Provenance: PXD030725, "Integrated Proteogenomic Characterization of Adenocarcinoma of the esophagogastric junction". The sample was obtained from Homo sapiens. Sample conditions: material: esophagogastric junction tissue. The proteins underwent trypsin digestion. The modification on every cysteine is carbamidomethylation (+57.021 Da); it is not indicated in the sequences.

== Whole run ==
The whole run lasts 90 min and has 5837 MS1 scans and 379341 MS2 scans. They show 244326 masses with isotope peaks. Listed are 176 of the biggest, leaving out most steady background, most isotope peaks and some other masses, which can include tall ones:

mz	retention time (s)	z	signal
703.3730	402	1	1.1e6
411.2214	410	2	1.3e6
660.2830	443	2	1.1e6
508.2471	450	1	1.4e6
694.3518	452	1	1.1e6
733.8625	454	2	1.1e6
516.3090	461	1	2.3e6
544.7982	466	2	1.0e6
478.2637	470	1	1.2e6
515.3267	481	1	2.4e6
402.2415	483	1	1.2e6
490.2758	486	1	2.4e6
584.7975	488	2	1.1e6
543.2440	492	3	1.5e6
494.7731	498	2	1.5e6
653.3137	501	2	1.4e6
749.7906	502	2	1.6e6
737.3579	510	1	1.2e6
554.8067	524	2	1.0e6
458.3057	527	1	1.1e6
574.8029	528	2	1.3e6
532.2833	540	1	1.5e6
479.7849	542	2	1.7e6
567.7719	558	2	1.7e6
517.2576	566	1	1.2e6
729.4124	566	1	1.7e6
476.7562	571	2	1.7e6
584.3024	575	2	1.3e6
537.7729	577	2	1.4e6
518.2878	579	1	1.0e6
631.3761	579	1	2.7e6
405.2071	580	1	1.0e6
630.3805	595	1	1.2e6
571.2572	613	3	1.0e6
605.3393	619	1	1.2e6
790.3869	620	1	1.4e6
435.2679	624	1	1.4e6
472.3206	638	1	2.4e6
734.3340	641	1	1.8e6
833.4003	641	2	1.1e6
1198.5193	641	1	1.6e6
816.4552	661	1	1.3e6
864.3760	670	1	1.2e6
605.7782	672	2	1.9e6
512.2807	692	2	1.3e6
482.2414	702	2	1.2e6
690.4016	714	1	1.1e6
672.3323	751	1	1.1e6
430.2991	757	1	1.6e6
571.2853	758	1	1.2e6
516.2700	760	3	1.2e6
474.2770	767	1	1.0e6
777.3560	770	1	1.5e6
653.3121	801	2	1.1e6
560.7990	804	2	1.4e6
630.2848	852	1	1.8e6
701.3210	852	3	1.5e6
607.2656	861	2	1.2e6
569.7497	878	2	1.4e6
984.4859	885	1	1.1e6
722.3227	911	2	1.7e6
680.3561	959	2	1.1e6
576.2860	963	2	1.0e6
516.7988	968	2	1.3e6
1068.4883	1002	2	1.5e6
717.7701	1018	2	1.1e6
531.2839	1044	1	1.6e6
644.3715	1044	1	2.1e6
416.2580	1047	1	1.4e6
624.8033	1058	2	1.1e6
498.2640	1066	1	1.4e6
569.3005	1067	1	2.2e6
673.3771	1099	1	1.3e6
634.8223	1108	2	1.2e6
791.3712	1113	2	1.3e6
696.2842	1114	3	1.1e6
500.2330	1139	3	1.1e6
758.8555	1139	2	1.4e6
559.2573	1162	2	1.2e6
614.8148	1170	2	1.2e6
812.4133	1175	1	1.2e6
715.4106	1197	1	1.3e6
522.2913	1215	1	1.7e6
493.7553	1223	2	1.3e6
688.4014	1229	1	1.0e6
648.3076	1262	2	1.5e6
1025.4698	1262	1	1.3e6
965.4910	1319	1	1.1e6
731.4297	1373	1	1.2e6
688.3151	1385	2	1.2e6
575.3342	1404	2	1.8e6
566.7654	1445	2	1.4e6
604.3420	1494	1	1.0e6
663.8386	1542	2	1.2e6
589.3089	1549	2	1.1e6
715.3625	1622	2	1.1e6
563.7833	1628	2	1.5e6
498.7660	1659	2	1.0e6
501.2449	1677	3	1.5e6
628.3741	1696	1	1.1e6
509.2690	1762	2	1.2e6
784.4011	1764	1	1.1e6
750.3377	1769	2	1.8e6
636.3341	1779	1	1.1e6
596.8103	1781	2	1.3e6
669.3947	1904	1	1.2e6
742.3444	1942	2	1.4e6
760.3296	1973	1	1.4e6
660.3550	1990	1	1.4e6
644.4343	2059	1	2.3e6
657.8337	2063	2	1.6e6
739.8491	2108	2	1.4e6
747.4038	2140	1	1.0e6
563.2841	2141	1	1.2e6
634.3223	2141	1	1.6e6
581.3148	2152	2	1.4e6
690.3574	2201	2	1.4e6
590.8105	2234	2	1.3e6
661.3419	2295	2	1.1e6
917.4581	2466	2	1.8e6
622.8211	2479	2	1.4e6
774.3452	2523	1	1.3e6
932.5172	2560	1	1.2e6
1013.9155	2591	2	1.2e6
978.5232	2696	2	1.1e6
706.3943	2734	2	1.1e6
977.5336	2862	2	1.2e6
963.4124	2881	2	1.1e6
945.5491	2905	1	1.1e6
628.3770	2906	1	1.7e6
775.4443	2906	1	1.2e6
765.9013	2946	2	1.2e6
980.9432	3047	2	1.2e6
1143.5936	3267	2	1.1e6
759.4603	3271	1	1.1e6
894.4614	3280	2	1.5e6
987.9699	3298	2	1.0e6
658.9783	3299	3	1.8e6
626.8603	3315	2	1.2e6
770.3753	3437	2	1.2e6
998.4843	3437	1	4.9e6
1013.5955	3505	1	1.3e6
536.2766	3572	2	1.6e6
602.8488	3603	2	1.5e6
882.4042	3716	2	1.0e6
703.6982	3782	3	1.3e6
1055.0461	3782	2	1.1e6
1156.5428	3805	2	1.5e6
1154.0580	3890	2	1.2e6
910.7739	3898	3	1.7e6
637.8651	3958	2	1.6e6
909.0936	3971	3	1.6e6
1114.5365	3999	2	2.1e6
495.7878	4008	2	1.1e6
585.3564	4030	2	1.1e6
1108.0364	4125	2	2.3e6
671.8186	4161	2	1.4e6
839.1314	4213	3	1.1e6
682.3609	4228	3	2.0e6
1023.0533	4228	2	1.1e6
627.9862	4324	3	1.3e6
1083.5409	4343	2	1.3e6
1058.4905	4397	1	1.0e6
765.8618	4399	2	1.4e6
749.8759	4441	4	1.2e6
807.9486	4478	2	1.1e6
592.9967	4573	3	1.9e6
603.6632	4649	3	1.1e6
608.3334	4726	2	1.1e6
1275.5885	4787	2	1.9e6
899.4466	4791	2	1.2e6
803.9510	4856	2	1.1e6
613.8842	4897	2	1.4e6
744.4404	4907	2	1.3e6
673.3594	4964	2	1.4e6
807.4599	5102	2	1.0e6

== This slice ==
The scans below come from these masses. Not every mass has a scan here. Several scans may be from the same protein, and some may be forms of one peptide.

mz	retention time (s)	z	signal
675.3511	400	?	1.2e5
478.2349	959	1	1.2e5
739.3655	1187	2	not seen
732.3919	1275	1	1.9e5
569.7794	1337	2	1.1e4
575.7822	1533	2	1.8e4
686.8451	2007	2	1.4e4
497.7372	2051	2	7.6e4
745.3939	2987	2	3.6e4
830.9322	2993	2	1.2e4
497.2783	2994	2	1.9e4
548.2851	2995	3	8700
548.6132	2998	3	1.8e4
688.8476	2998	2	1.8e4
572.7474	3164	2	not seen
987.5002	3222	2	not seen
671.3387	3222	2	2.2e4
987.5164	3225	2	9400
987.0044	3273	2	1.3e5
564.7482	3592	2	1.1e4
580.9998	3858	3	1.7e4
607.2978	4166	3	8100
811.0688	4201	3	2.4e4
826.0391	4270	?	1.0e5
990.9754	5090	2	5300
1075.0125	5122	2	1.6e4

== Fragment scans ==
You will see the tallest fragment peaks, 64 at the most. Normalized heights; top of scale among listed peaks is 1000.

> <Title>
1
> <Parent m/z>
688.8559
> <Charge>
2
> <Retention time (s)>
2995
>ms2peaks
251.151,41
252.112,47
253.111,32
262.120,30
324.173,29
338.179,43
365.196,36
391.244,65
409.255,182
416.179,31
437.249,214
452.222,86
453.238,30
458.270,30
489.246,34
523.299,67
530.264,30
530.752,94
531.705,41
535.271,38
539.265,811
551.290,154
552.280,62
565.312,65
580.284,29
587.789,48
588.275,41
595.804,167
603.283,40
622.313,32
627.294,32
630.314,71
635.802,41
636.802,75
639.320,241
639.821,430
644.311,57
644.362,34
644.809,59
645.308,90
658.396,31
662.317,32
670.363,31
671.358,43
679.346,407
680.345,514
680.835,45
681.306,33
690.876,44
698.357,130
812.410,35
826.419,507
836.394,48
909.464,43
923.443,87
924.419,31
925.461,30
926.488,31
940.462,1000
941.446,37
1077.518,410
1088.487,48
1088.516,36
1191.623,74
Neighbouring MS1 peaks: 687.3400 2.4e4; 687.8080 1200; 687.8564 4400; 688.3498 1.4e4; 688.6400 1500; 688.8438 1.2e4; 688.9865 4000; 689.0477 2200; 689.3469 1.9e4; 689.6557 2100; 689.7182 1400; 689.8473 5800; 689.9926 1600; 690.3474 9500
Marked peaks:
m/z 338.18: y2 +YR
m/z 452.22: y3 +N
m/z 565.31: y4 +I
m/z 679.35: y5 +N
m/z 826.42: y6 +F
m/z 940.46: y7 +N
m/z 1077.52: y8 +H
m/z 539.27: y8(2+)
m/z 595.80: y9(2+) +I
m/z 639.32: y10(2+) +S
m/z 437.25: b4
m/z 551.29: b5 +N
m/z 698.36: b6 +F
m/z 812.41: b7 +N
m/z 662.32: y5-NH3
m/z 923.44: y7-NH3
m/z 530.75: y8-NH3(2+)
m/z 630.31: y10-H2O(2+)
m/z 409.26: a4
m/z 523.30: a5
m/z 670.36: a6
m/z 680.35: prec-NH3(2+)
m/z 251.15: internal IH
m/z 262.12: internal NF
m/z 489.25: internal NFNI
Proposed peptide: VSIHNFNINYR 99%
From: Bone marrow proteoglycan (PRG2, P13727)

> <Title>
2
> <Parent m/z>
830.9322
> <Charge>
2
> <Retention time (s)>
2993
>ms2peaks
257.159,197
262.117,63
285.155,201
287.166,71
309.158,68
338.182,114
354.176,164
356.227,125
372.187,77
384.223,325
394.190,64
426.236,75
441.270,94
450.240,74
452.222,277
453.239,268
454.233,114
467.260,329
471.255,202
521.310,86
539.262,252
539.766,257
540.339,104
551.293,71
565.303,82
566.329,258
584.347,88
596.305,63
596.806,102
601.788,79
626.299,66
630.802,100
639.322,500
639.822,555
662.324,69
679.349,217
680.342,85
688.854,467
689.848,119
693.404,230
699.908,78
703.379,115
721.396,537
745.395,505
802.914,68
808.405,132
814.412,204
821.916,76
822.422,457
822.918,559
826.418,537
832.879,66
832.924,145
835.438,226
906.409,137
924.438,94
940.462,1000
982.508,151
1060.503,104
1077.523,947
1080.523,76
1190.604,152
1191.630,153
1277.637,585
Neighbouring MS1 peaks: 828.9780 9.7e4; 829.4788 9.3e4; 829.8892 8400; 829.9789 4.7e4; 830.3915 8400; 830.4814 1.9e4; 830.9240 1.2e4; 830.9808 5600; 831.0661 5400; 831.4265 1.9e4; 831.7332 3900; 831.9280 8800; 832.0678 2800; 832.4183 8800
Compared with scan 1, the neutral mass is about 284.15 Da heavier. The peaks in common include scan 1's y3, y4, y5, y6, y7, y8, y8(2+) and y10(2+). Moved by the same mass: that scan's b4 to 721.40 (b7 here), b5 to 835.44 (b8 here), b6 to 982.51 (b9 here).
Marked peaks:
m/z 338.18: y2 +YR
m/z 452.22: y3 +N
m/z 565.30: y4 +I
m/z 679.35: y5 +N
m/z 826.42: y6 +F
m/z 940.46: y7 +N
m/z 1077.52: y8 +H
m/z 539.26: y8(2+)
m/z 1190.60: y9 +I
m/z 1277.64: y10 +S
m/z 639.32: y10(2+)
m/z 688.85: y11(2+) +V
m/z 745.40: y12(2+) +L
m/z 285.16: b3 +GNL
m/z 384.22: b4 +V
m/z 471.26: b5 +S
m/z 721.40: b7 +IH
m/z 835.44: b8 +N
m/z 982.51: b9 +F
m/z 662.32: y5-NH3
m/z 1060.50: y8-NH3
m/z 630.80: y10-NH3(2+)
m/z 680.34: y11-NH3(2+)
m/z 454.23: b5-NH3
m/z 566.33: b6-H2O
m/z 703.38: b7-H2O
m/z 1191.63: b11-H2O
m/z 596.81: b11-NH3(2+)
m/z 257.16: a3
m/z 356.23: a4
m/z 693.40: a7
m/z 821.92: prec-H2O(2+)
m/z 822.42: prec-NH3(2+)
m/z 262.12: internal NF
m/z 539.77: y8(2+) iso1
m/z 639.82: y10(2+) iso1
m/z 822.92: prec-NH3(2+) iso1
Proposed peptide: GNLVSIHNFNINYR 99%
From: Bone marrow proteoglycan (PRG2, P13727)

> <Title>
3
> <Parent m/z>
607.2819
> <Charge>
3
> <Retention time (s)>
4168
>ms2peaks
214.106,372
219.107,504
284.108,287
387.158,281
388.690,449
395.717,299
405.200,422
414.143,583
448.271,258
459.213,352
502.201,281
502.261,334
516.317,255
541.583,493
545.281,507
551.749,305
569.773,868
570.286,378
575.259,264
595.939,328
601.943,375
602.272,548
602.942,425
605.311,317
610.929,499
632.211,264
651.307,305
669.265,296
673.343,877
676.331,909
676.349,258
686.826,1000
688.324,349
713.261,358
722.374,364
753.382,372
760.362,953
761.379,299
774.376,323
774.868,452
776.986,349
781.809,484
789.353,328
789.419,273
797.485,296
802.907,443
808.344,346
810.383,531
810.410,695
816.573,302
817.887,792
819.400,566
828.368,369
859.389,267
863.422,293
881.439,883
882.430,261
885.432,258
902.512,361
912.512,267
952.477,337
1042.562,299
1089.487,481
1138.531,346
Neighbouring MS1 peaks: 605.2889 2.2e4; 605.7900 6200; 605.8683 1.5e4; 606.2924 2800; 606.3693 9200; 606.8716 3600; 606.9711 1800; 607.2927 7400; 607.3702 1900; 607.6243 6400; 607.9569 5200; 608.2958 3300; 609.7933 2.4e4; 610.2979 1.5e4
Marked peaks:
m/z 545.28: y4
m/z 673.34: y5 +Q
m/z 810.41: y6 +H
m/z 881.44: y7 +A
m/z 952.48: y8 +A
m/z 1138.53: y9 +W
m/z 569.77: y9(2+)
m/z 651.31: y10(2+) +Y
m/z 760.36: y12(2+) +FA
m/z 686.83: b11(2+)
m/z 863.42: y7-H2O
m/z 284.11: b2-NH3
m/z 502.20: b4-NH3
Proposed peptide: WNFAYWAAHQPWSR 99%
From: Bone marrow proteoglycan (PRG2, P13727)

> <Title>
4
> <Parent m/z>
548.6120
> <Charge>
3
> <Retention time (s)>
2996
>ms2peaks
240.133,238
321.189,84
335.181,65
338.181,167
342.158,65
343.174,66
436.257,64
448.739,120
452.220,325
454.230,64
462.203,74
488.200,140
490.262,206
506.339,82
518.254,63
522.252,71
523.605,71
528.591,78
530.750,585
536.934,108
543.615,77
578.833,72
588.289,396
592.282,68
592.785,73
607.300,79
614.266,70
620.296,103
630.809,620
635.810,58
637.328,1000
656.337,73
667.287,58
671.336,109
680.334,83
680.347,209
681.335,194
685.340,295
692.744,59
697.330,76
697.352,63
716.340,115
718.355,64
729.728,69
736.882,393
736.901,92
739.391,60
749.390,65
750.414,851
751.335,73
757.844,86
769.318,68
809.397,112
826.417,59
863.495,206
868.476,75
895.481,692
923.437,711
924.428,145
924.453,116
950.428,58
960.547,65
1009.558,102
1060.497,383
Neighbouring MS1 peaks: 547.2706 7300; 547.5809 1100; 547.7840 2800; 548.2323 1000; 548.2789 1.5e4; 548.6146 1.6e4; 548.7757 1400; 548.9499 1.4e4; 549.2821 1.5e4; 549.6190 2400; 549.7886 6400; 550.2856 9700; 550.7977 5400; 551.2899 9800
Compared with scan 2, this peptide measures about 17.04 Da lighter. Recurring here: scan 2's y2, y3 and y6. Shifted by that mass, divided by the ion's charge: scan 2's y7 to 923.44, y8 to 1060.50, y8(2+) to 530.75, y10(2+) to 630.81, y11(2+) to 680.35.
Marked peaks:
m/z 338.18: y2 +YR
m/z 452.22: y3 +N
m/z 826.42: y6 +FNI
m/z 923.44: y7 +N(-nh3)
m/z 1060.50: y8 +H
m/z 530.75: y8(2+)
m/z 630.81: y10(2+) +SI
m/z 680.35: y11(2+) +V
m/z 736.88: y12(2+) +L
m/z 809.40: y6-NH3
m/z 671.34: y11-H2O(2+)
m/z 454.23: b5-NH3
m/z 588.29: b11-NH3(2+)
Proposed peptide: GNLVSIHN(-nh3)FNINYR 55%; else GNLVSIHNFN(-nh3)INYR 15%
From: Bone marrow proteoglycan (PRG2, P13727), if the peptide is right

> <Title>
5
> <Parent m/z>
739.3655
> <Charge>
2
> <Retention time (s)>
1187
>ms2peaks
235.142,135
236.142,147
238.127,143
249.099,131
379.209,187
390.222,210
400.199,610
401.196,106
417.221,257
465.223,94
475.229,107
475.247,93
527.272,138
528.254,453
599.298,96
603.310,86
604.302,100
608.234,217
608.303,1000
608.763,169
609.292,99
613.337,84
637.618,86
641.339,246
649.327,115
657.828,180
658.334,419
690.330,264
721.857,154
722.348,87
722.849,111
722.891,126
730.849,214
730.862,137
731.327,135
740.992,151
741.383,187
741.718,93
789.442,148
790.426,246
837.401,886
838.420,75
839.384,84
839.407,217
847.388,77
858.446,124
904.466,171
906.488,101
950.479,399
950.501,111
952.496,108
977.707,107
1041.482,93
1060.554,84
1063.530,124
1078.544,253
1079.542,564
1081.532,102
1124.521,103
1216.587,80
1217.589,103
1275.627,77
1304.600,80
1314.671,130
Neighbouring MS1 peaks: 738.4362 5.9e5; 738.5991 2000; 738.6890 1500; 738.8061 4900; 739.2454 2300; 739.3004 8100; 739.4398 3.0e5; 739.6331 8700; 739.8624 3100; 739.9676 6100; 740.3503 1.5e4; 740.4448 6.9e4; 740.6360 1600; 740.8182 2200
Marked peaks:
m/z 475.25: y3 +HYR
m/z 603.31: y4 +Q
m/z 690.33: y5 +S
m/z 837.40: y6 +F
m/z 950.48: y7 +L
m/z 1078.54: y8 +Q
m/z 608.30: y9(2+) +H
m/z 1314.67: y10 +V
m/z 657.83: y10(2+)
m/z 400.20: b3 +YVH
m/z 528.25: b4 +Q
m/z 641.34: b5 +L
m/z 599.30: y9-H2O(2+)
m/z 649.33: y10-NH3(2+)
m/z 235.14: a2
m/z 730.86: prec-NH3(2+)
m/z 379.21: internal HQL
Proposed peptide: YVHQLFSQHYR 99%
From: Ras-related protein Rab-32 (RAB32, Q13637)

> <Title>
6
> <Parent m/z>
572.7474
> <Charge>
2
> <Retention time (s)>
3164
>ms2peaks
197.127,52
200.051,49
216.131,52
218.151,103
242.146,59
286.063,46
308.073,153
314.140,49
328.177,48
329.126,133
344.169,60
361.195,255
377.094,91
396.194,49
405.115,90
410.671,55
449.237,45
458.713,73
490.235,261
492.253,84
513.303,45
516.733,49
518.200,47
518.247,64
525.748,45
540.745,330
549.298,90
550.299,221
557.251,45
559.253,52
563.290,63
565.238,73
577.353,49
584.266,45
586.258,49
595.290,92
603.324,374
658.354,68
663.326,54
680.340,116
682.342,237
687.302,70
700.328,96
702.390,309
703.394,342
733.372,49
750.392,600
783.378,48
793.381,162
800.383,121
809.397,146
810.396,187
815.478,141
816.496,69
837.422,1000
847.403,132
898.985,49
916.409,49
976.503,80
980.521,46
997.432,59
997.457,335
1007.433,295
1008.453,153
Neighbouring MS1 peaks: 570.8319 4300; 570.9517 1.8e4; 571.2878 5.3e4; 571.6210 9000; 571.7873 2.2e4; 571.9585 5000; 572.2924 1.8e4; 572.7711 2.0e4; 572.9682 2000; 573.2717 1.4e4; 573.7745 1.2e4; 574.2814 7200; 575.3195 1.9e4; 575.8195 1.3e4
Marked peaks:
m/z 361.20: y2 +WR
m/z 490.24: y3 +E
m/z 603.32: y4 +L
m/z 750.39: y5 +F
m/z 837.42: y6 +S
m/z 997.46: y7 +C
m/z 308.07: b2 +M(ox)C
m/z 344.17: y2-NH3
m/z 733.37: y5-NH3
m/z 377.09: b3-H2O
m/z 540.75: prec-CH4SO(2+)
Proposed peptide: M(ox)CSFLEWR 99%
From: AP-1 complex subunit sigma-1A (AP1S1, P61966) (or a close relative)

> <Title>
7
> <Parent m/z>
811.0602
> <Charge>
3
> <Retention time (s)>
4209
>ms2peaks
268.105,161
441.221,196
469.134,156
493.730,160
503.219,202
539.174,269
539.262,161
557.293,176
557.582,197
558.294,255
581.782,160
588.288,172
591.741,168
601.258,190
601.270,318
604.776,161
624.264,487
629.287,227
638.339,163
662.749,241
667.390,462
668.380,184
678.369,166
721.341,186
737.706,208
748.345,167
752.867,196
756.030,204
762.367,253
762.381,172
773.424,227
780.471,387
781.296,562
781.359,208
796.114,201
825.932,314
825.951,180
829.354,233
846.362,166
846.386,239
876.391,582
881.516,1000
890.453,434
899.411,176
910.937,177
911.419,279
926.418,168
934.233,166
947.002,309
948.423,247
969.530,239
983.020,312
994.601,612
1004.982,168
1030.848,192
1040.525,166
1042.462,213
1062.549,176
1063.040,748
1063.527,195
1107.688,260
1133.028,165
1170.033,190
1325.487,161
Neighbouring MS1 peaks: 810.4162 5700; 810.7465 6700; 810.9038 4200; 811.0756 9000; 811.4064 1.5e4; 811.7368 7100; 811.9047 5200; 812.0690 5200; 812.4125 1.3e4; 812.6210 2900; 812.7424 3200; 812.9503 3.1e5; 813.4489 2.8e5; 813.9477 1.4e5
Marked peaks:
m/z 667.39: y5
m/z 780.47: y6 +L
m/z 881.52: y7 +T
m/z 994.60: y8 +I
m/z 1107.69: y9 +L
m/z 825.95: y14(2+)
m/z 890.45: y15(2+) +E
m/z 947.00: y16(2+) +I
m/z 1062.55: y18(2+) +CA
m/z 539.17: b4
m/z 781.30: b6 +IE
Proposed peptide: FCCAIEGQDNELITLELIHR 90%
From: AP-1 complex subunit sigma-1A (AP1S1, P61966)

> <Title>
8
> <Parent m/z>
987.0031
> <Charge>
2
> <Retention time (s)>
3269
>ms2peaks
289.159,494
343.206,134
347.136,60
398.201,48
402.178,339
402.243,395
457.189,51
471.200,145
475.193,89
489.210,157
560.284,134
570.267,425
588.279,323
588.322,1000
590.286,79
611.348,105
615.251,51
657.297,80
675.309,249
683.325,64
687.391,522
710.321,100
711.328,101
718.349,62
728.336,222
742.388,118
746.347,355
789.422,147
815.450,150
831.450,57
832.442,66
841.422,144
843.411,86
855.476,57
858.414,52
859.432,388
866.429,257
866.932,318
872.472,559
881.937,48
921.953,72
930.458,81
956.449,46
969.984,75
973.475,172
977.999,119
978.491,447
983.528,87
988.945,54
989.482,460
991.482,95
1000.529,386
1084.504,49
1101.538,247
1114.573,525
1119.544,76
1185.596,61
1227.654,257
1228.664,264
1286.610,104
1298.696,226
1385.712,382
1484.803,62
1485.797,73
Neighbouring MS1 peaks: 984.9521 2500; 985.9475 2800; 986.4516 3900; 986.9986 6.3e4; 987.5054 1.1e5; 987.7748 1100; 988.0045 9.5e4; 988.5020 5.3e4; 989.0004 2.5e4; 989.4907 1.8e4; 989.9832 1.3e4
Marked peaks:
m/z 289.16: y3 +GGR
m/z 402.24: y4 +I
m/z 588.32: y5 +W
m/z 687.39: y6 +V
m/z 815.45: y7 +Q
m/z 872.47: y8 +G
m/z 1000.53: y9 +Q
m/z 1114.57: y10 +N
m/z 1227.65: y11 +L
m/z 1298.70: y12 +A
m/z 1385.71: y13 +S
m/z 1484.80: y14 +V
m/z 866.43: y16(2+) +CS
m/z 930.46: y17(2+) +Q
m/z 402.18: b3 +IQC
m/z 489.21: b4 +S
m/z 588.28: b5 +V
m/z 675.31: b6 +S
m/z 746.35: b7 +A
m/z 859.43: b8 +L
m/z 973.48: b9 +N
m/z 1101.54: b10 +Q
m/z 1286.61: b12 +GQ
m/z 921.95: y17-NH3(2+)
m/z 471.20: b4-H2O
m/z 570.27: b5-H2O
m/z 657.30: b6-H2O
m/z 728.34: b7-H2O
m/z 841.42: b8-H2O
m/z 956.45: b9-NH3
m/z 1084.50: b10-NH3
m/z 560.28: a5
m/z 718.35: a7
m/z 978.00: prec-H2O(2+)
m/z 978.49: prec-NH3(2+)
m/z 347.14: internal CSV
m/z 475.19: internal QCSV
m/z 866.93: y16(2+) iso1
m/z 1228.66: y11 iso1
m/z 1485.80: y14 iso1
Proposed peptide: IQCSVSALNQGQVWIGGR 99%
From: Bone marrow proteoglycan (PRG2, P13727)
Probable second peptide in the scan: LVQAAQMLQSDPYSVPAR, charge 2, m/z 987.51; its peaks: y3 343.21, b6 611.35, b7 742.39, y7 789.42, b8 855.48, b9 983.53, y9 991.48, y10 1119.54

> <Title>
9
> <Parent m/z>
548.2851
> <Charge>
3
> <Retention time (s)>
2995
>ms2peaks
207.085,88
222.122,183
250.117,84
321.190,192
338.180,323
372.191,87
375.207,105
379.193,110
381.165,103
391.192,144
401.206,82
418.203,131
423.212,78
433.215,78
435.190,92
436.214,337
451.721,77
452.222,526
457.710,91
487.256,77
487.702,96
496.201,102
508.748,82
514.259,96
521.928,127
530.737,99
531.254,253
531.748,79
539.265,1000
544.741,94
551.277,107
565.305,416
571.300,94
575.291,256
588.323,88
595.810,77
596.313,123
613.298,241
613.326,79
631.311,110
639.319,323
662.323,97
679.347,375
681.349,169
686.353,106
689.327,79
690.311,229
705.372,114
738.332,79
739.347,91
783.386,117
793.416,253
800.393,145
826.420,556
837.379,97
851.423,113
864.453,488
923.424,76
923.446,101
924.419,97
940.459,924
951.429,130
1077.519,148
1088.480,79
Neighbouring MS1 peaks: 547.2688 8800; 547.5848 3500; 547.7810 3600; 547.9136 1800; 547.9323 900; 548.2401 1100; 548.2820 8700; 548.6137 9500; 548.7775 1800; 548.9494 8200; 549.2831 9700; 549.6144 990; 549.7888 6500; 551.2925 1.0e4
Marked peaks: none
Proposed peptide: none found

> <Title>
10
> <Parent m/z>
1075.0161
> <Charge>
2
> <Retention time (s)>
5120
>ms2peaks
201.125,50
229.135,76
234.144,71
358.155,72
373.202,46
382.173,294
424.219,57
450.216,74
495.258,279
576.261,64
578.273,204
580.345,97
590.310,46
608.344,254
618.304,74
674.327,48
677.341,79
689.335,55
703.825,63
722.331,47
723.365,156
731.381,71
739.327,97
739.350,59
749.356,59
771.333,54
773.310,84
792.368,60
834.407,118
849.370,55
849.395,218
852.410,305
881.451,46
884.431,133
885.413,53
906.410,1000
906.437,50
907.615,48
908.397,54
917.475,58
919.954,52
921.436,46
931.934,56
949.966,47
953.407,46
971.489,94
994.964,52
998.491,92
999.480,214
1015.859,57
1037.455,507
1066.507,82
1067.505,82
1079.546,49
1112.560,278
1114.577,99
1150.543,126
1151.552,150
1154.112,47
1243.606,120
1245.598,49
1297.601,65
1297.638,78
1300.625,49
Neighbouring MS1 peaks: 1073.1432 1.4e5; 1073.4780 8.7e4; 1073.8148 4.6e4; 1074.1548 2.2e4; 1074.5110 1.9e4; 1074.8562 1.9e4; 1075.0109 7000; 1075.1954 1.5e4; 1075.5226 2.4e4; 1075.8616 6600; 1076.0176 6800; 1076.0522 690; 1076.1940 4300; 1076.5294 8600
Marked peaks:
m/z 234.14: y2 +SK
m/z 450.22: y4 +DT
m/z 578.27: y5 +Q
m/z 677.34: y6 +V
m/z 792.37: y7 +D
m/z 849.40: y8 +G
m/z 906.41: y9 +G
m/z 1037.46: y10 +M
m/z 1150.54: y11 +L
m/z 1297.60: y12 +F
m/z 771.33: y14(2+) +DE
m/z 884.43: y16(2+) +IL
m/z 382.17: b3 +AYF
m/z 495.26: b4 +I
m/z 608.34: b5 +L
m/z 723.37: b6 +D
m/z 852.41: b7 +E
m/z 999.48: b8 +F
m/z 1112.56: b9 +L
m/z 1243.61: b10 +M
m/z 1300.63: b11 +G
m/z 834.41: b7-H2O
m/z 580.35: a5
m/z 971.49: a8
m/z 1066.51: prec-NH3(2+)
m/z 424.22: internal YFI
m/z 1151.55: y11 iso1
Proposed peptide: AYFILDEFLMGGDVQDTSK 99%
From: AP-1 complex subunit sigma-1A (AP1S1, P61966)

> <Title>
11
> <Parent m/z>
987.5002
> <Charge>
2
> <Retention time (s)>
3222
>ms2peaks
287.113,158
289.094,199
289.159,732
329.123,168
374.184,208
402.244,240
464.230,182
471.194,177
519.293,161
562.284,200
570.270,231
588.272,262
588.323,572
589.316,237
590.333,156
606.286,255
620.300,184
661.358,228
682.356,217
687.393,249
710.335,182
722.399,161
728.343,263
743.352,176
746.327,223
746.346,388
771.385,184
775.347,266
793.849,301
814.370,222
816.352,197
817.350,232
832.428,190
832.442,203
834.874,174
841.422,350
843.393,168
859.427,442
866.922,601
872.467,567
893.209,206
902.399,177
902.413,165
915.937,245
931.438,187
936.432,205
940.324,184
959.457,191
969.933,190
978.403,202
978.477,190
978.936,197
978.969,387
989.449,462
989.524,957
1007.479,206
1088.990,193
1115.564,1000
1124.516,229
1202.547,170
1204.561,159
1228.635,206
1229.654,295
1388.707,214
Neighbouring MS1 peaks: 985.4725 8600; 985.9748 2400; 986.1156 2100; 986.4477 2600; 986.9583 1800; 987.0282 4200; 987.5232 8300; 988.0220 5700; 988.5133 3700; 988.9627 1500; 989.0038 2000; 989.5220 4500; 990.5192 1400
Against scan 8, the neutral mass is about 0.99 Da heavier. Recurring here: scan 8's b5, b7, b8, y3, y4, y5, y6 and y8. Shifted by that mass, divided by the ion's charge: scan 8's y10 to 1115.56, y11 to 1228.64, y16(2+) to 866.92.
Marked peaks:
m/z 289.16: y3 +GGR
m/z 402.24: y4 +I
m/z 588.32: y5 +W
m/z 687.39: y6 +V
m/z 872.47: y8 +GQ
m/z 1115.56: y10 +N(deam)Q
m/z 1228.64: y11 +L
m/z 866.92: y16(2+)
m/z 588.27: b5
m/z 746.35: b7 +SA
m/z 859.43: b8 +L
m/z 471.19: b4-H2O
m/z 570.27: b5-H2O
m/z 728.34: b7-H2O
m/z 841.42: b8-H2O
m/z 374.18: a3
m/z 978.48: prec-H2O(2+)
m/z 978.97: prec-NH3(2+)
m/z 289.09: internal QC
Proposed peptide: IQCSVSALN(deam)QGQVWIGGR 60%; else IQCSVSALNQ(deam)GQVWIGGR 40%
From: Bone marrow proteoglycan (PRG2, P13727)

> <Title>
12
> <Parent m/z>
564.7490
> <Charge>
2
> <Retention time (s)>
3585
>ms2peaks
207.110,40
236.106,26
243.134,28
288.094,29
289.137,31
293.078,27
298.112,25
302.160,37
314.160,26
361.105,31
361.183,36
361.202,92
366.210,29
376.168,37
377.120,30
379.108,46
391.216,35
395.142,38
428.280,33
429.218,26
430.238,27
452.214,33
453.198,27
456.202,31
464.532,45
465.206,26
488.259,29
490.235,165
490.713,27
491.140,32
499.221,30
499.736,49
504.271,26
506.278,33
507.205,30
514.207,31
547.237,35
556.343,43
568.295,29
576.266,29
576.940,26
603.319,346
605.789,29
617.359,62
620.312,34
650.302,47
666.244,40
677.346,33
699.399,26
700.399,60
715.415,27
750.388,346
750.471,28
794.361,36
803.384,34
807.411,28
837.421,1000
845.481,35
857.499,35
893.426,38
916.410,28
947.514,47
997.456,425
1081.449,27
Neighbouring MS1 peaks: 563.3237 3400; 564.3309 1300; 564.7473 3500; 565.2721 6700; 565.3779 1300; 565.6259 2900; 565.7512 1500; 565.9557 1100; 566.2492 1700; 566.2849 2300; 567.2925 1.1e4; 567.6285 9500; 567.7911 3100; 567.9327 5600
Compared with scan 6, the neutral mass is about 16.00 Da lighter. Recurring here: scan 6's y2, y3, y4, y5, y6 and y7.
Marked peaks:
m/z 361.20: y2 +WR
m/z 490.24: y3 +E
m/z 603.32: y4 +L
m/z 302.16: y4(2+)
m/z 750.39: y5 +F
m/z 837.42: y6 +S
m/z 997.46: y7 +C
m/z 499.22: y7(2+)
m/z 379.11: b3 +MCS
m/z 490.71: y7-NH3(2+)
m/z 361.11: b3-H2O
m/z 243.13: internal LE
Proposed peptide: MCSFLEWR 99%
From: AP-1 complex subunit sigma-1A (AP1S1, P61966) (or a close relative)

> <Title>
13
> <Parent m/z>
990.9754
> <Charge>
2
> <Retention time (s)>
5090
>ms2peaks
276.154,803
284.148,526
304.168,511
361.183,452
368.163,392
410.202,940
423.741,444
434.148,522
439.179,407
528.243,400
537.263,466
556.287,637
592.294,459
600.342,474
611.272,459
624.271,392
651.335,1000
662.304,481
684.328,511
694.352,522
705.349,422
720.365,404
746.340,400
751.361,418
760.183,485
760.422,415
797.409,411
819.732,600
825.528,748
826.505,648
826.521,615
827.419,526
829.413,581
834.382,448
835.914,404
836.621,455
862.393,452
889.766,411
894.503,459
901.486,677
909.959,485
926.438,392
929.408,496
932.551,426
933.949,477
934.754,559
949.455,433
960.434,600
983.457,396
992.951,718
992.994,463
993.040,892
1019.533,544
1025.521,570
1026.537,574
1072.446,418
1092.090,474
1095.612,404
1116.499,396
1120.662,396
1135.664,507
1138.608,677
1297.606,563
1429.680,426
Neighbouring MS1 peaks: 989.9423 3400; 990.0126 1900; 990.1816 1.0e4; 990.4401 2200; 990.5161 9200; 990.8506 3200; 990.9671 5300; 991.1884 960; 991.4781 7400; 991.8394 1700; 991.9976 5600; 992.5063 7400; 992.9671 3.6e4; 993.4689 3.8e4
Marked peaks:
m/z 276.15: y2 +EK
m/z 537.26: y4 +NF
m/z 684.33: y5 +F
m/z 797.41: y6 +I
m/z 1025.52: y8 +DI
m/z 1138.61: y9 +L
m/z 835.91: y14(2+)
m/z 368.16: b3 +YFG
m/z 1297.61: b11
m/z 705.35: y11-H2O(2+)
Proposed peptide: YFGSVCELDIIFNFEK 99%
From: AP-1 complex subunit sigma-1A (AP1S1, P61966) (or a close relative)

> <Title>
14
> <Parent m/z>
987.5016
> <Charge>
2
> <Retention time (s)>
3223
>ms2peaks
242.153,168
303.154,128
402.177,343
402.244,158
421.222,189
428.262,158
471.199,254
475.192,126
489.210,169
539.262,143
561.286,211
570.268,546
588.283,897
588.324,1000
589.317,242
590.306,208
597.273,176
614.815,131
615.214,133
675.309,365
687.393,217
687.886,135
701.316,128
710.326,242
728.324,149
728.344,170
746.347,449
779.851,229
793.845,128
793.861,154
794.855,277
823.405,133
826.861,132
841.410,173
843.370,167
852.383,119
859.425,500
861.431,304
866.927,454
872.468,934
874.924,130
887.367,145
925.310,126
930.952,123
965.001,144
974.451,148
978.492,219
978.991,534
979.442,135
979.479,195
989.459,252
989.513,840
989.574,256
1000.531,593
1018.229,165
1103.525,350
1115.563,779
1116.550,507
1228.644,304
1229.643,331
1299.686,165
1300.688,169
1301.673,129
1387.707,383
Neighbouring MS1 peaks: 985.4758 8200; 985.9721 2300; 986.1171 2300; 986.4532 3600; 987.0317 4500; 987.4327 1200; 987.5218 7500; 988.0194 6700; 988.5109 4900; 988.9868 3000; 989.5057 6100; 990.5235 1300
Relative to scan 8, this peptide measures about 1.00 Da heavier. Shared peaks include scan 8's b6, b7, b8, y4, y5, y6, y8 and y9. Shifted by that mass, divided by the ion's charge: that scan's b9 to 974.45, y10 to 1115.56, y11 to 1228.64, y12 to 1299.69, y16(2+) to 866.93.
Marked peaks:
m/z 402.24: y4
m/z 588.32: y5 +W
m/z 687.39: y6 +V
m/z 872.47: y8 +GQ
m/z 1000.53: y9 +Q
m/z 1115.56: y10 +N(deam)
m/z 1228.64: y11 +L
m/z 614.82: y11(2+)
m/z 1299.69: y12 +A
m/z 866.93: y16(2+)
m/z 930.95: y17(2+) +Q
m/z 242.15: b2 +IQ
m/z 402.18: b3 +C
m/z 489.21: b4 +S
m/z 588.28: b5 +V
m/z 675.31: b6 +S
m/z 746.35: b7 +A
m/z 859.43: b8 +L
m/z 974.45: b9 +N(deam)
m/z 471.20: b4-H2O
m/z 570.27: b5-H2O
m/z 728.34: b7-H2O
m/z 841.41: b8-H2O
m/z 978.49: prec-H2O(2+)
m/z 978.99: prec-NH3(2+)
m/z 1229.64: y11 iso1
m/z 1300.69: y12 iso1
Proposed peptide: IQCSVSALN(deam)QGQVWIGGR 99%
From: Bone marrow proteoglycan (PRG2, P13727)

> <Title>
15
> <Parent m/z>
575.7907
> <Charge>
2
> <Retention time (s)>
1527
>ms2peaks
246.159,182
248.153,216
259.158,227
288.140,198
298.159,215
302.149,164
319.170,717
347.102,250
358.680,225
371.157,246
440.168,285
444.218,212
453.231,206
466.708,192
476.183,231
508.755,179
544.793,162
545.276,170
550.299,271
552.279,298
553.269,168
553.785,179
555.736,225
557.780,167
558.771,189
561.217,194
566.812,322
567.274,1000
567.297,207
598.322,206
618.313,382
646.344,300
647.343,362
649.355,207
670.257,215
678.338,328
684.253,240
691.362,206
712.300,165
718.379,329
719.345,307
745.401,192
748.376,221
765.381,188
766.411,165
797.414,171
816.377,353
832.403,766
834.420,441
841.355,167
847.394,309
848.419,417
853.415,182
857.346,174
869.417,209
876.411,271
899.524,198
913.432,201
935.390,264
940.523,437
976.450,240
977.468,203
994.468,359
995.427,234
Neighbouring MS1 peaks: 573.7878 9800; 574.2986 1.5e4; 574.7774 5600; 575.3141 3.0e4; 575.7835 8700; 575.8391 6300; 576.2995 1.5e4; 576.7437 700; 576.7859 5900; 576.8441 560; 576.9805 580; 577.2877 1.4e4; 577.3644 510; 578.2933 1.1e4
Marked peaks:
m/z 319.17: y3 +GSR
m/z 719.35: y6 +WVD
m/z 847.39: y7 +Q
m/z 994.47: y8 +F
m/z 618.31: b4
m/z 832.40: b6 +VD
m/z 976.45: b8 +GS
m/z 302.15: y3-NH3
m/z 567.27: prec-NH3(2+)
Proposed peptide: RFQWVDGSR 99%
From: Bone marrow proteoglycan (PRG2, P13727)

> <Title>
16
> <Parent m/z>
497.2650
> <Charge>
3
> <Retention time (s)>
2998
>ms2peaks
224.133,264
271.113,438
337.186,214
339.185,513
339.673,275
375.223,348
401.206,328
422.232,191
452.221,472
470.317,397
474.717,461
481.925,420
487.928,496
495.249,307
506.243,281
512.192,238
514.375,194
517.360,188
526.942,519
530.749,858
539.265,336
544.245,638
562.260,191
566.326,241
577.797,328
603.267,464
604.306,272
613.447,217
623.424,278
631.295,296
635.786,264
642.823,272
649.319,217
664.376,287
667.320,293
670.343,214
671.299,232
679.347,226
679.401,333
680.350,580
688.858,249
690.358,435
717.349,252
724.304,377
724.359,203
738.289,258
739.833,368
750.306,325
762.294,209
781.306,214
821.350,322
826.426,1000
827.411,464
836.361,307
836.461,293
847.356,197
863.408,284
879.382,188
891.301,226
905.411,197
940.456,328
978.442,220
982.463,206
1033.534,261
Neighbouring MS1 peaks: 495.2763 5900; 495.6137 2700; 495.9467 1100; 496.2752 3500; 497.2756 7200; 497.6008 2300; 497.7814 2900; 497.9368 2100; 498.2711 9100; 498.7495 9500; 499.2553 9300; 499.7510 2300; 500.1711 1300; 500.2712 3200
Compared with scan 1, the neutral mass is about 113.08 Da heavier. The peaks in common include scan 1's y3, y5, y6, y7 and y8(2+). Shifted by that mass: scan 1's b5 to 664.38 (b6 here).
Marked peaks:
m/z 452.22: y3 +NYR
m/z 679.35: y5 +NI
m/z 826.43: y6 +F
m/z 940.46: y7 +N
m/z 539.27: y8(2+) +H
m/z 688.86: y11(2+) +VSI
m/z 664.38: b6
m/z 530.75: y8-NH3(2+)
m/z 680.35: y11-NH3(2+)
Proposed peptide: LVSIHNFNINYR 99%
From: Bone marrow proteoglycan (PRG2, P13727)

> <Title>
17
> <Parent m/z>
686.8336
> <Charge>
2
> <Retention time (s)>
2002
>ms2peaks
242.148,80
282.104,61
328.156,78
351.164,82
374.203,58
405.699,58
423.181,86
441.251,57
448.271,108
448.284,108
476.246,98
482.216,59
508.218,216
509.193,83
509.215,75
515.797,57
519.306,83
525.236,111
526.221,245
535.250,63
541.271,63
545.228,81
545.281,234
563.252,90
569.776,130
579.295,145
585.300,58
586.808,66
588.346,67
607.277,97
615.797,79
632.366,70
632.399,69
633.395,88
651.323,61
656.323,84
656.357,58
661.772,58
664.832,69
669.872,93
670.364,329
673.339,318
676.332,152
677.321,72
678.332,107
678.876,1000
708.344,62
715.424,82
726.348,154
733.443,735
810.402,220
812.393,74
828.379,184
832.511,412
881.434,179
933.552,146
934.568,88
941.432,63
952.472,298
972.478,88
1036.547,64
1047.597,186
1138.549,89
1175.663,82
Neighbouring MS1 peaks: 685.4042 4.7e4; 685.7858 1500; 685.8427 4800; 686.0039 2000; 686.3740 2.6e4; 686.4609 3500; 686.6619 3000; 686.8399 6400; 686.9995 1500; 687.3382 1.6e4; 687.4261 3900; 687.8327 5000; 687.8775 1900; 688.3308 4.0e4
Against scan 3, the neutral mass is about 447.17 Da lighter. The peaks in common include that scan's y4, y5, y6, y7, y8, y9 and y9(2+).
Marked peaks:
m/z 545.28: y4
m/z 673.34: y5 +Q
m/z 810.40: y6 +H
m/z 405.70: y6(2+)
m/z 881.43: y7 +A
m/z 952.47: y8 +A
m/z 1138.55: y9 +W
m/z 569.78: y9(2+)
m/z 651.32: y10(2+) +Y
m/z 563.25: b5
m/z 828.38: b7 +HQ
m/z 656.32: y5-NH3
Proposed peptide: AYWAAHQPWSR 99%
From: Bone marrow proteoglycan (PRG2, P13727)

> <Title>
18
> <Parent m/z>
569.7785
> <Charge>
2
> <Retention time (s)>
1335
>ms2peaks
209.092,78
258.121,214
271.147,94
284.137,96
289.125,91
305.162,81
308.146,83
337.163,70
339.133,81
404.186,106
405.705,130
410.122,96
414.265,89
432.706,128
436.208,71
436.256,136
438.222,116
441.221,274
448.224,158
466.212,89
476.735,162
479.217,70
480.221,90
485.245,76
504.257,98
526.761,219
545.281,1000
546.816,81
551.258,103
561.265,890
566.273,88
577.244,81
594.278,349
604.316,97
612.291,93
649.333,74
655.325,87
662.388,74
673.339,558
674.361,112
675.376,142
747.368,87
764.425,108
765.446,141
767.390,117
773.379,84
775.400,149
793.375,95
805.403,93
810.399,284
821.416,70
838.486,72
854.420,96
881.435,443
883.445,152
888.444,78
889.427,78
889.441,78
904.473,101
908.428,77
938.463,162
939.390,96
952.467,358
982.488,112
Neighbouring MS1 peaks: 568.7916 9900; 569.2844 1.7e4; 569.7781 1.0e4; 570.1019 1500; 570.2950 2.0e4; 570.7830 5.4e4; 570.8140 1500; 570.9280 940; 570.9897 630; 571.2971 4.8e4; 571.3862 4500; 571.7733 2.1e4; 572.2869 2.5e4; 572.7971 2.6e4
Against scan 17, this peptide measures about 234.11 Da lighter. The peaks in common include scan 17's y4, y5, y6, y6(2+), y7 and y8. Moved by the same mass: scan 17's b7 to 594.28 (b5 here).
Marked peaks:
m/z 448.22: y3 +WSR
m/z 545.28: y4 +P
m/z 673.34: y5 +Q
m/z 810.40: y6 +H
m/z 405.71: y6(2+)
m/z 881.44: y7 +A
m/z 441.22: y7(2+)
m/z 952.47: y8 +A
m/z 476.74: y8(2+)
m/z 258.12: b2 +WA
m/z 466.21: b4 +AH
m/z 594.28: b5 +Q
m/z 655.33: y5-H2O
m/z 793.38: y6-NH3
m/z 432.71: y7-NH3(2+)
m/z 577.24: b5-NH3
m/z 289.13: b5-NH3(2+)
m/z 337.16: b6-H2O(2+)
m/z 438.22: a4
m/z 561.27: prec-NH3(2+)
m/z 284.14: internal PW
Proposed peptide: WAAHQPWSR 99%
From: Bone marrow proteoglycan (PRG2, P13727)

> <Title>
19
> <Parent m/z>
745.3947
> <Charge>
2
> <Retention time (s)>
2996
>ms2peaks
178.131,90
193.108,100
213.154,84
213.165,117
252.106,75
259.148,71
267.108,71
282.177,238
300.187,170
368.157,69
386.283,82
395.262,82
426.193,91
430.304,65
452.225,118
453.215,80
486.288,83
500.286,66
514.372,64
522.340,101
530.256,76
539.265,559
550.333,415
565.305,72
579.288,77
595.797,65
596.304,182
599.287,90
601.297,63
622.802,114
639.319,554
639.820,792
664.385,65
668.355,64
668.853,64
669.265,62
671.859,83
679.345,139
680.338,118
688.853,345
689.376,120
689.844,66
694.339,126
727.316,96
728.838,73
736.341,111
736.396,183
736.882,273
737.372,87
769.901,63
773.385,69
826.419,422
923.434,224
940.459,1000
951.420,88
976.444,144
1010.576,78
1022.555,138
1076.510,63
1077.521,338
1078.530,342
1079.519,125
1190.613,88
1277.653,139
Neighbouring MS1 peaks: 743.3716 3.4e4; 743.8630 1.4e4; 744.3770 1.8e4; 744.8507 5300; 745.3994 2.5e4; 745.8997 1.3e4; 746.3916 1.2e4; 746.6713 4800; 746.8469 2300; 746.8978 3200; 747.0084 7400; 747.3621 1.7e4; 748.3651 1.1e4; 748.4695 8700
Same neutral mass as scan 16, in a different charge state and at about the same time. Shared peaks include scan 16's b6, y3, y5, y6, y7, y8(2+) and y11(2+).
Marked peaks:
m/z 452.23: y3 +NYR
m/z 565.31: y4 +I
m/z 679.35: y5 +N
m/z 826.42: y6 +F
m/z 940.46: y7 +N
m/z 1077.52: y8 +H
m/z 539.27: y8(2+)
m/z 1190.61: y9 +I
m/z 595.80: y9(2+)
m/z 1277.65: y10 +S
m/z 639.32: y10(2+)
m/z 688.85: y11(2+) +V
m/z 300.19: b3 +LVS
m/z 550.33: b5 +IH
m/z 664.39: b6 +N
m/z 923.43: y7-NH3
m/z 680.34: y11-NH3(2+)
m/z 282.18: b3-H2O
m/z 395.26: b4-H2O
m/z 522.34: a5
m/z 736.40: prec-H2O(2+)
m/z 736.88: prec-NH3(2+)
m/z 639.82: y10(2+) iso1
m/z 1078.53: y8 iso1
Proposed peptide: LVSIHNFNINYR 99%
From: Bone marrow proteoglycan (PRG2, P13727)

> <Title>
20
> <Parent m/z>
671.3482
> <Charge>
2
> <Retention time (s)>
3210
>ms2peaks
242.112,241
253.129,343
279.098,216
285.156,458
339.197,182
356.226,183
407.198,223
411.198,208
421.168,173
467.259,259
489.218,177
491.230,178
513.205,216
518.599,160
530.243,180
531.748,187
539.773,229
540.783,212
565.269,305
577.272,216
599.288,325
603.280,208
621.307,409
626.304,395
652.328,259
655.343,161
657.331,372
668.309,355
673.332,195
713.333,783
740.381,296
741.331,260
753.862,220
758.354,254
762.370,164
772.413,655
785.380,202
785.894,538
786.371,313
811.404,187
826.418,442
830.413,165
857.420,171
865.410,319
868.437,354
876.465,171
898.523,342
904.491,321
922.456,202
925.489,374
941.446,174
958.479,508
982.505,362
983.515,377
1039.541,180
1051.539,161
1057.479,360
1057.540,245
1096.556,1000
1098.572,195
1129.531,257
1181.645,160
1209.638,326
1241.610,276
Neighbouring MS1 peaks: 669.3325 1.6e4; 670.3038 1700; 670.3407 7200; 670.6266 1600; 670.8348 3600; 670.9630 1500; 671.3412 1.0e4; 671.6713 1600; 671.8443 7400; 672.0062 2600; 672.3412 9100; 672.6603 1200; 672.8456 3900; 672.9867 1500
Against scan 2, this peptide measures about 319.17 Da lighter. Recurring here: scan 2's b3 and b9. Shifted by that mass: scan 2's y7 to 621.31 (y5 here), y8 to 758.35 (y6 here), y10 to 958.48 (y8 here).
Marked peaks:
m/z 621.31: y5
m/z 758.35: y6 +H
m/z 958.48: y8 +SI
m/z 1057.54: y9 +V
m/z 285.16: b3 +GNL
m/z 982.51: b9
m/z 1096.56: b10 +N
m/z 1209.64: b11 +I
m/z 741.33: y6-NH3
m/z 941.45: y8-NH3
m/z 1039.54: y9-H2O
m/z 539.77: b10-H2O(2+)
m/z 1181.65: a11
m/z 983.52: b9 iso1
Proposed peptide: GNLVSIHNFNIN 99%
From: Bone marrow proteoglycan (PRG2, P13727)

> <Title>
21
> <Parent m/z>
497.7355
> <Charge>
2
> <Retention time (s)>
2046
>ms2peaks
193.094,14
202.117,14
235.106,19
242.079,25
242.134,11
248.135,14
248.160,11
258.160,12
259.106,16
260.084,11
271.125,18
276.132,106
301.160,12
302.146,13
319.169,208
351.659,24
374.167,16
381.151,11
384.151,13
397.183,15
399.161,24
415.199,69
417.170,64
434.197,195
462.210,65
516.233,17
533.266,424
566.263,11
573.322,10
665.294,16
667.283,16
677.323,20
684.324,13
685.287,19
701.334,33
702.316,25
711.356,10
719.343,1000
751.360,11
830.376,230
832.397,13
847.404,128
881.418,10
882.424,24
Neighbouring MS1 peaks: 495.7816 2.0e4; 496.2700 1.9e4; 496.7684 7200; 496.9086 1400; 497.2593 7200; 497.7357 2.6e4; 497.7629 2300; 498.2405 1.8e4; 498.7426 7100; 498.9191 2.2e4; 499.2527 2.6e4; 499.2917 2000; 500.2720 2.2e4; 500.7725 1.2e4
Relative to scan 15, this peptide measures about 156.11 Da lighter. Recurring here: scan 15's y3, y6 and y7. Shifted by that mass: that scan's b4 to 462.21 (b3 here).
Marked peaks:
m/z 319.17: y3 +GSR
m/z 434.20: y4 +D
m/z 533.27: y5 +V
m/z 719.34: y6 +W
m/z 847.40: y7 +Q
m/z 276.13: b2 +FQ
m/z 462.21: b3 +W
m/z 301.16: y3-H2O
m/z 302.15: y3-NH3
m/z 417.17: y4-NH3
m/z 516.23: y5-NH3
m/z 701.33: y6-H2O
m/z 702.32: y6-NH3
m/z 351.66: y6-NH3(2+)
m/z 830.38: y7-NH3
m/z 415.20: y7-H2O(2+)
m/z 259.11: b2-NH3
m/z 248.14: a2
m/z 260.08: internal DGS
Proposed peptide: FQWVDGSR 99%
From: Bone marrow proteoglycan (PRG2, P13727)

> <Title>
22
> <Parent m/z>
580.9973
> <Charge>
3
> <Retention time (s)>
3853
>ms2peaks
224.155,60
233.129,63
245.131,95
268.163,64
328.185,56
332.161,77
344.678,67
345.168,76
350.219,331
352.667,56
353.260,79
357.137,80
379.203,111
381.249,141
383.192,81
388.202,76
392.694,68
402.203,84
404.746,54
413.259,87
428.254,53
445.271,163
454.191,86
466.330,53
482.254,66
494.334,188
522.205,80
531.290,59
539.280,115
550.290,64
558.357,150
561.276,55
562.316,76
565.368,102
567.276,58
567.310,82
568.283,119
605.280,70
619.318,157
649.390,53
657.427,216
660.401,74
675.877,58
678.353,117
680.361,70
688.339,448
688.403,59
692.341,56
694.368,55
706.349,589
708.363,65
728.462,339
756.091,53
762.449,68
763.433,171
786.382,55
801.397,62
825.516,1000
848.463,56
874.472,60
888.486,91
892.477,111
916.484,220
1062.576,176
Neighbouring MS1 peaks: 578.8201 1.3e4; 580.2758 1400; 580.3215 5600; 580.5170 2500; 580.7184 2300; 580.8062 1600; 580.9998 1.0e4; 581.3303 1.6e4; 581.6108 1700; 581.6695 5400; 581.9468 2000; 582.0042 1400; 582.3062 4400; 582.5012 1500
Marked peaks:
m/z 445.27: y4
m/z 558.36: y5 +L
m/z 657.43: y6 +V
m/z 728.46: y7 +A
m/z 825.52: y8 +P
m/z 413.26: y8(2+)
m/z 350.22: b3 +VHL
m/z 619.32: b6 +PN(deam)G
m/z 706.35: b7 +S
m/z 402.20: b8(2+) +P
m/z 916.48: b9 +I
m/z 428.25: y4-NH3
m/z 404.75: y8-NH3(2+)
m/z 688.34: b7-H2O
m/z 345.17: b7-NH3(2+)
m/z 786.38: b8-NH3
m/z 678.35: a7
m/z 888.49: a9
m/z 268.16: internal PAV
m/z 357.14: internal PN(deam)GS
m/z 381.25: internal IPAV
m/z 383.19: internal LPN(deam)G
m/z 454.19: internal PN(deam)GSP
m/z 494.33: internal PAVLL
m/z 565.37: internal PAVLLA
m/z 567.28: internal PN(deam)GSPI
Proposed peptide: VHLPN(deam)GSPIPAVLLANK 95%
From: Ras-related protein Rab-32 (RAB32, Q13637)

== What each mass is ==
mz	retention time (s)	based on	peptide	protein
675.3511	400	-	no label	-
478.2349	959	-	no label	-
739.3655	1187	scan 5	YVHQLFSQHYR	RAB32
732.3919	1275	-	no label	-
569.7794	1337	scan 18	WAAHQPWSR	PRG2
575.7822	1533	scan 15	RFQWVDGSR	PRG2
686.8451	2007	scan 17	AYWAAHQPWSR	PRG2
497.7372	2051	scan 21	FQWVDGSR	PRG2
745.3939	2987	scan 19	LVSIHNFNINYR	PRG2
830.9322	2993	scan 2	GNLVSIHNFNINYR	PRG2
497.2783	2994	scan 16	LVSIHNFNINYR	PRG2
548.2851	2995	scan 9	no label	-
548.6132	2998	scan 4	GNLVSIHN(-nh3)FNINYR (uncertain)	PRG2, if the peptide is right
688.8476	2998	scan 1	VSIHNFNINYR	PRG2
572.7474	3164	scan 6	M(ox)CSFLEWR	AP1S1 (or a close relative)
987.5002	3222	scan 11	IQCSVSALN(deam)QGQVWIGGR (site uncertain)	PRG2
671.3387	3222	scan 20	GNLVSIHNFNIN	PRG2
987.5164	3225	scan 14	IQCSVSALN(deam)QGQVWIGGR	PRG2
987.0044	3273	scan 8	IQCSVSALNQGQVWIGGR	PRG2
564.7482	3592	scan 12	MCSFLEWR	AP1S1 (or a close relative)
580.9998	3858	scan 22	VHLPN(deam)GSPIPAVLLANK	RAB32
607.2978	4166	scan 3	WNFAYWAAHQPWSR	PRG2
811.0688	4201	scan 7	FCCAIEGQDNELITLELIHR	AP1S1
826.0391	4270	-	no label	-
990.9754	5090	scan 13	YFGSVCELDIIFNFEK	AP1S1 (or a close relative)
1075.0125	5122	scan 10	AYFILDEFLMGGDVQDTSK	AP1S1

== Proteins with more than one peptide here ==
- Scans 1, 2, 3, 8, 11, 14, 15, 16, 17, 18, 19, 20 and 21: 10 peptides of Bone marrow proteoglycan (PRG2, P13727). These scans cover residues 131-162 and 171-193 of its 222 residues. Scan 4 may belong here too.
- Scans 5 and 22: 2 peptides of Ras-related protein Rab-32 (RAB32, Q13637). These scans cover residues 45-55 and 128-144 of its 225 residues.
- Scans 6, 7, 10, 12 and 13: 4 peptides of AP-1 complex subunit sigma-1A (AP1S1, P61966). These scans cover residues 46-53, 67-86 and 94-128 of its 158 residues. 2 of the peptides could also come from a close relative.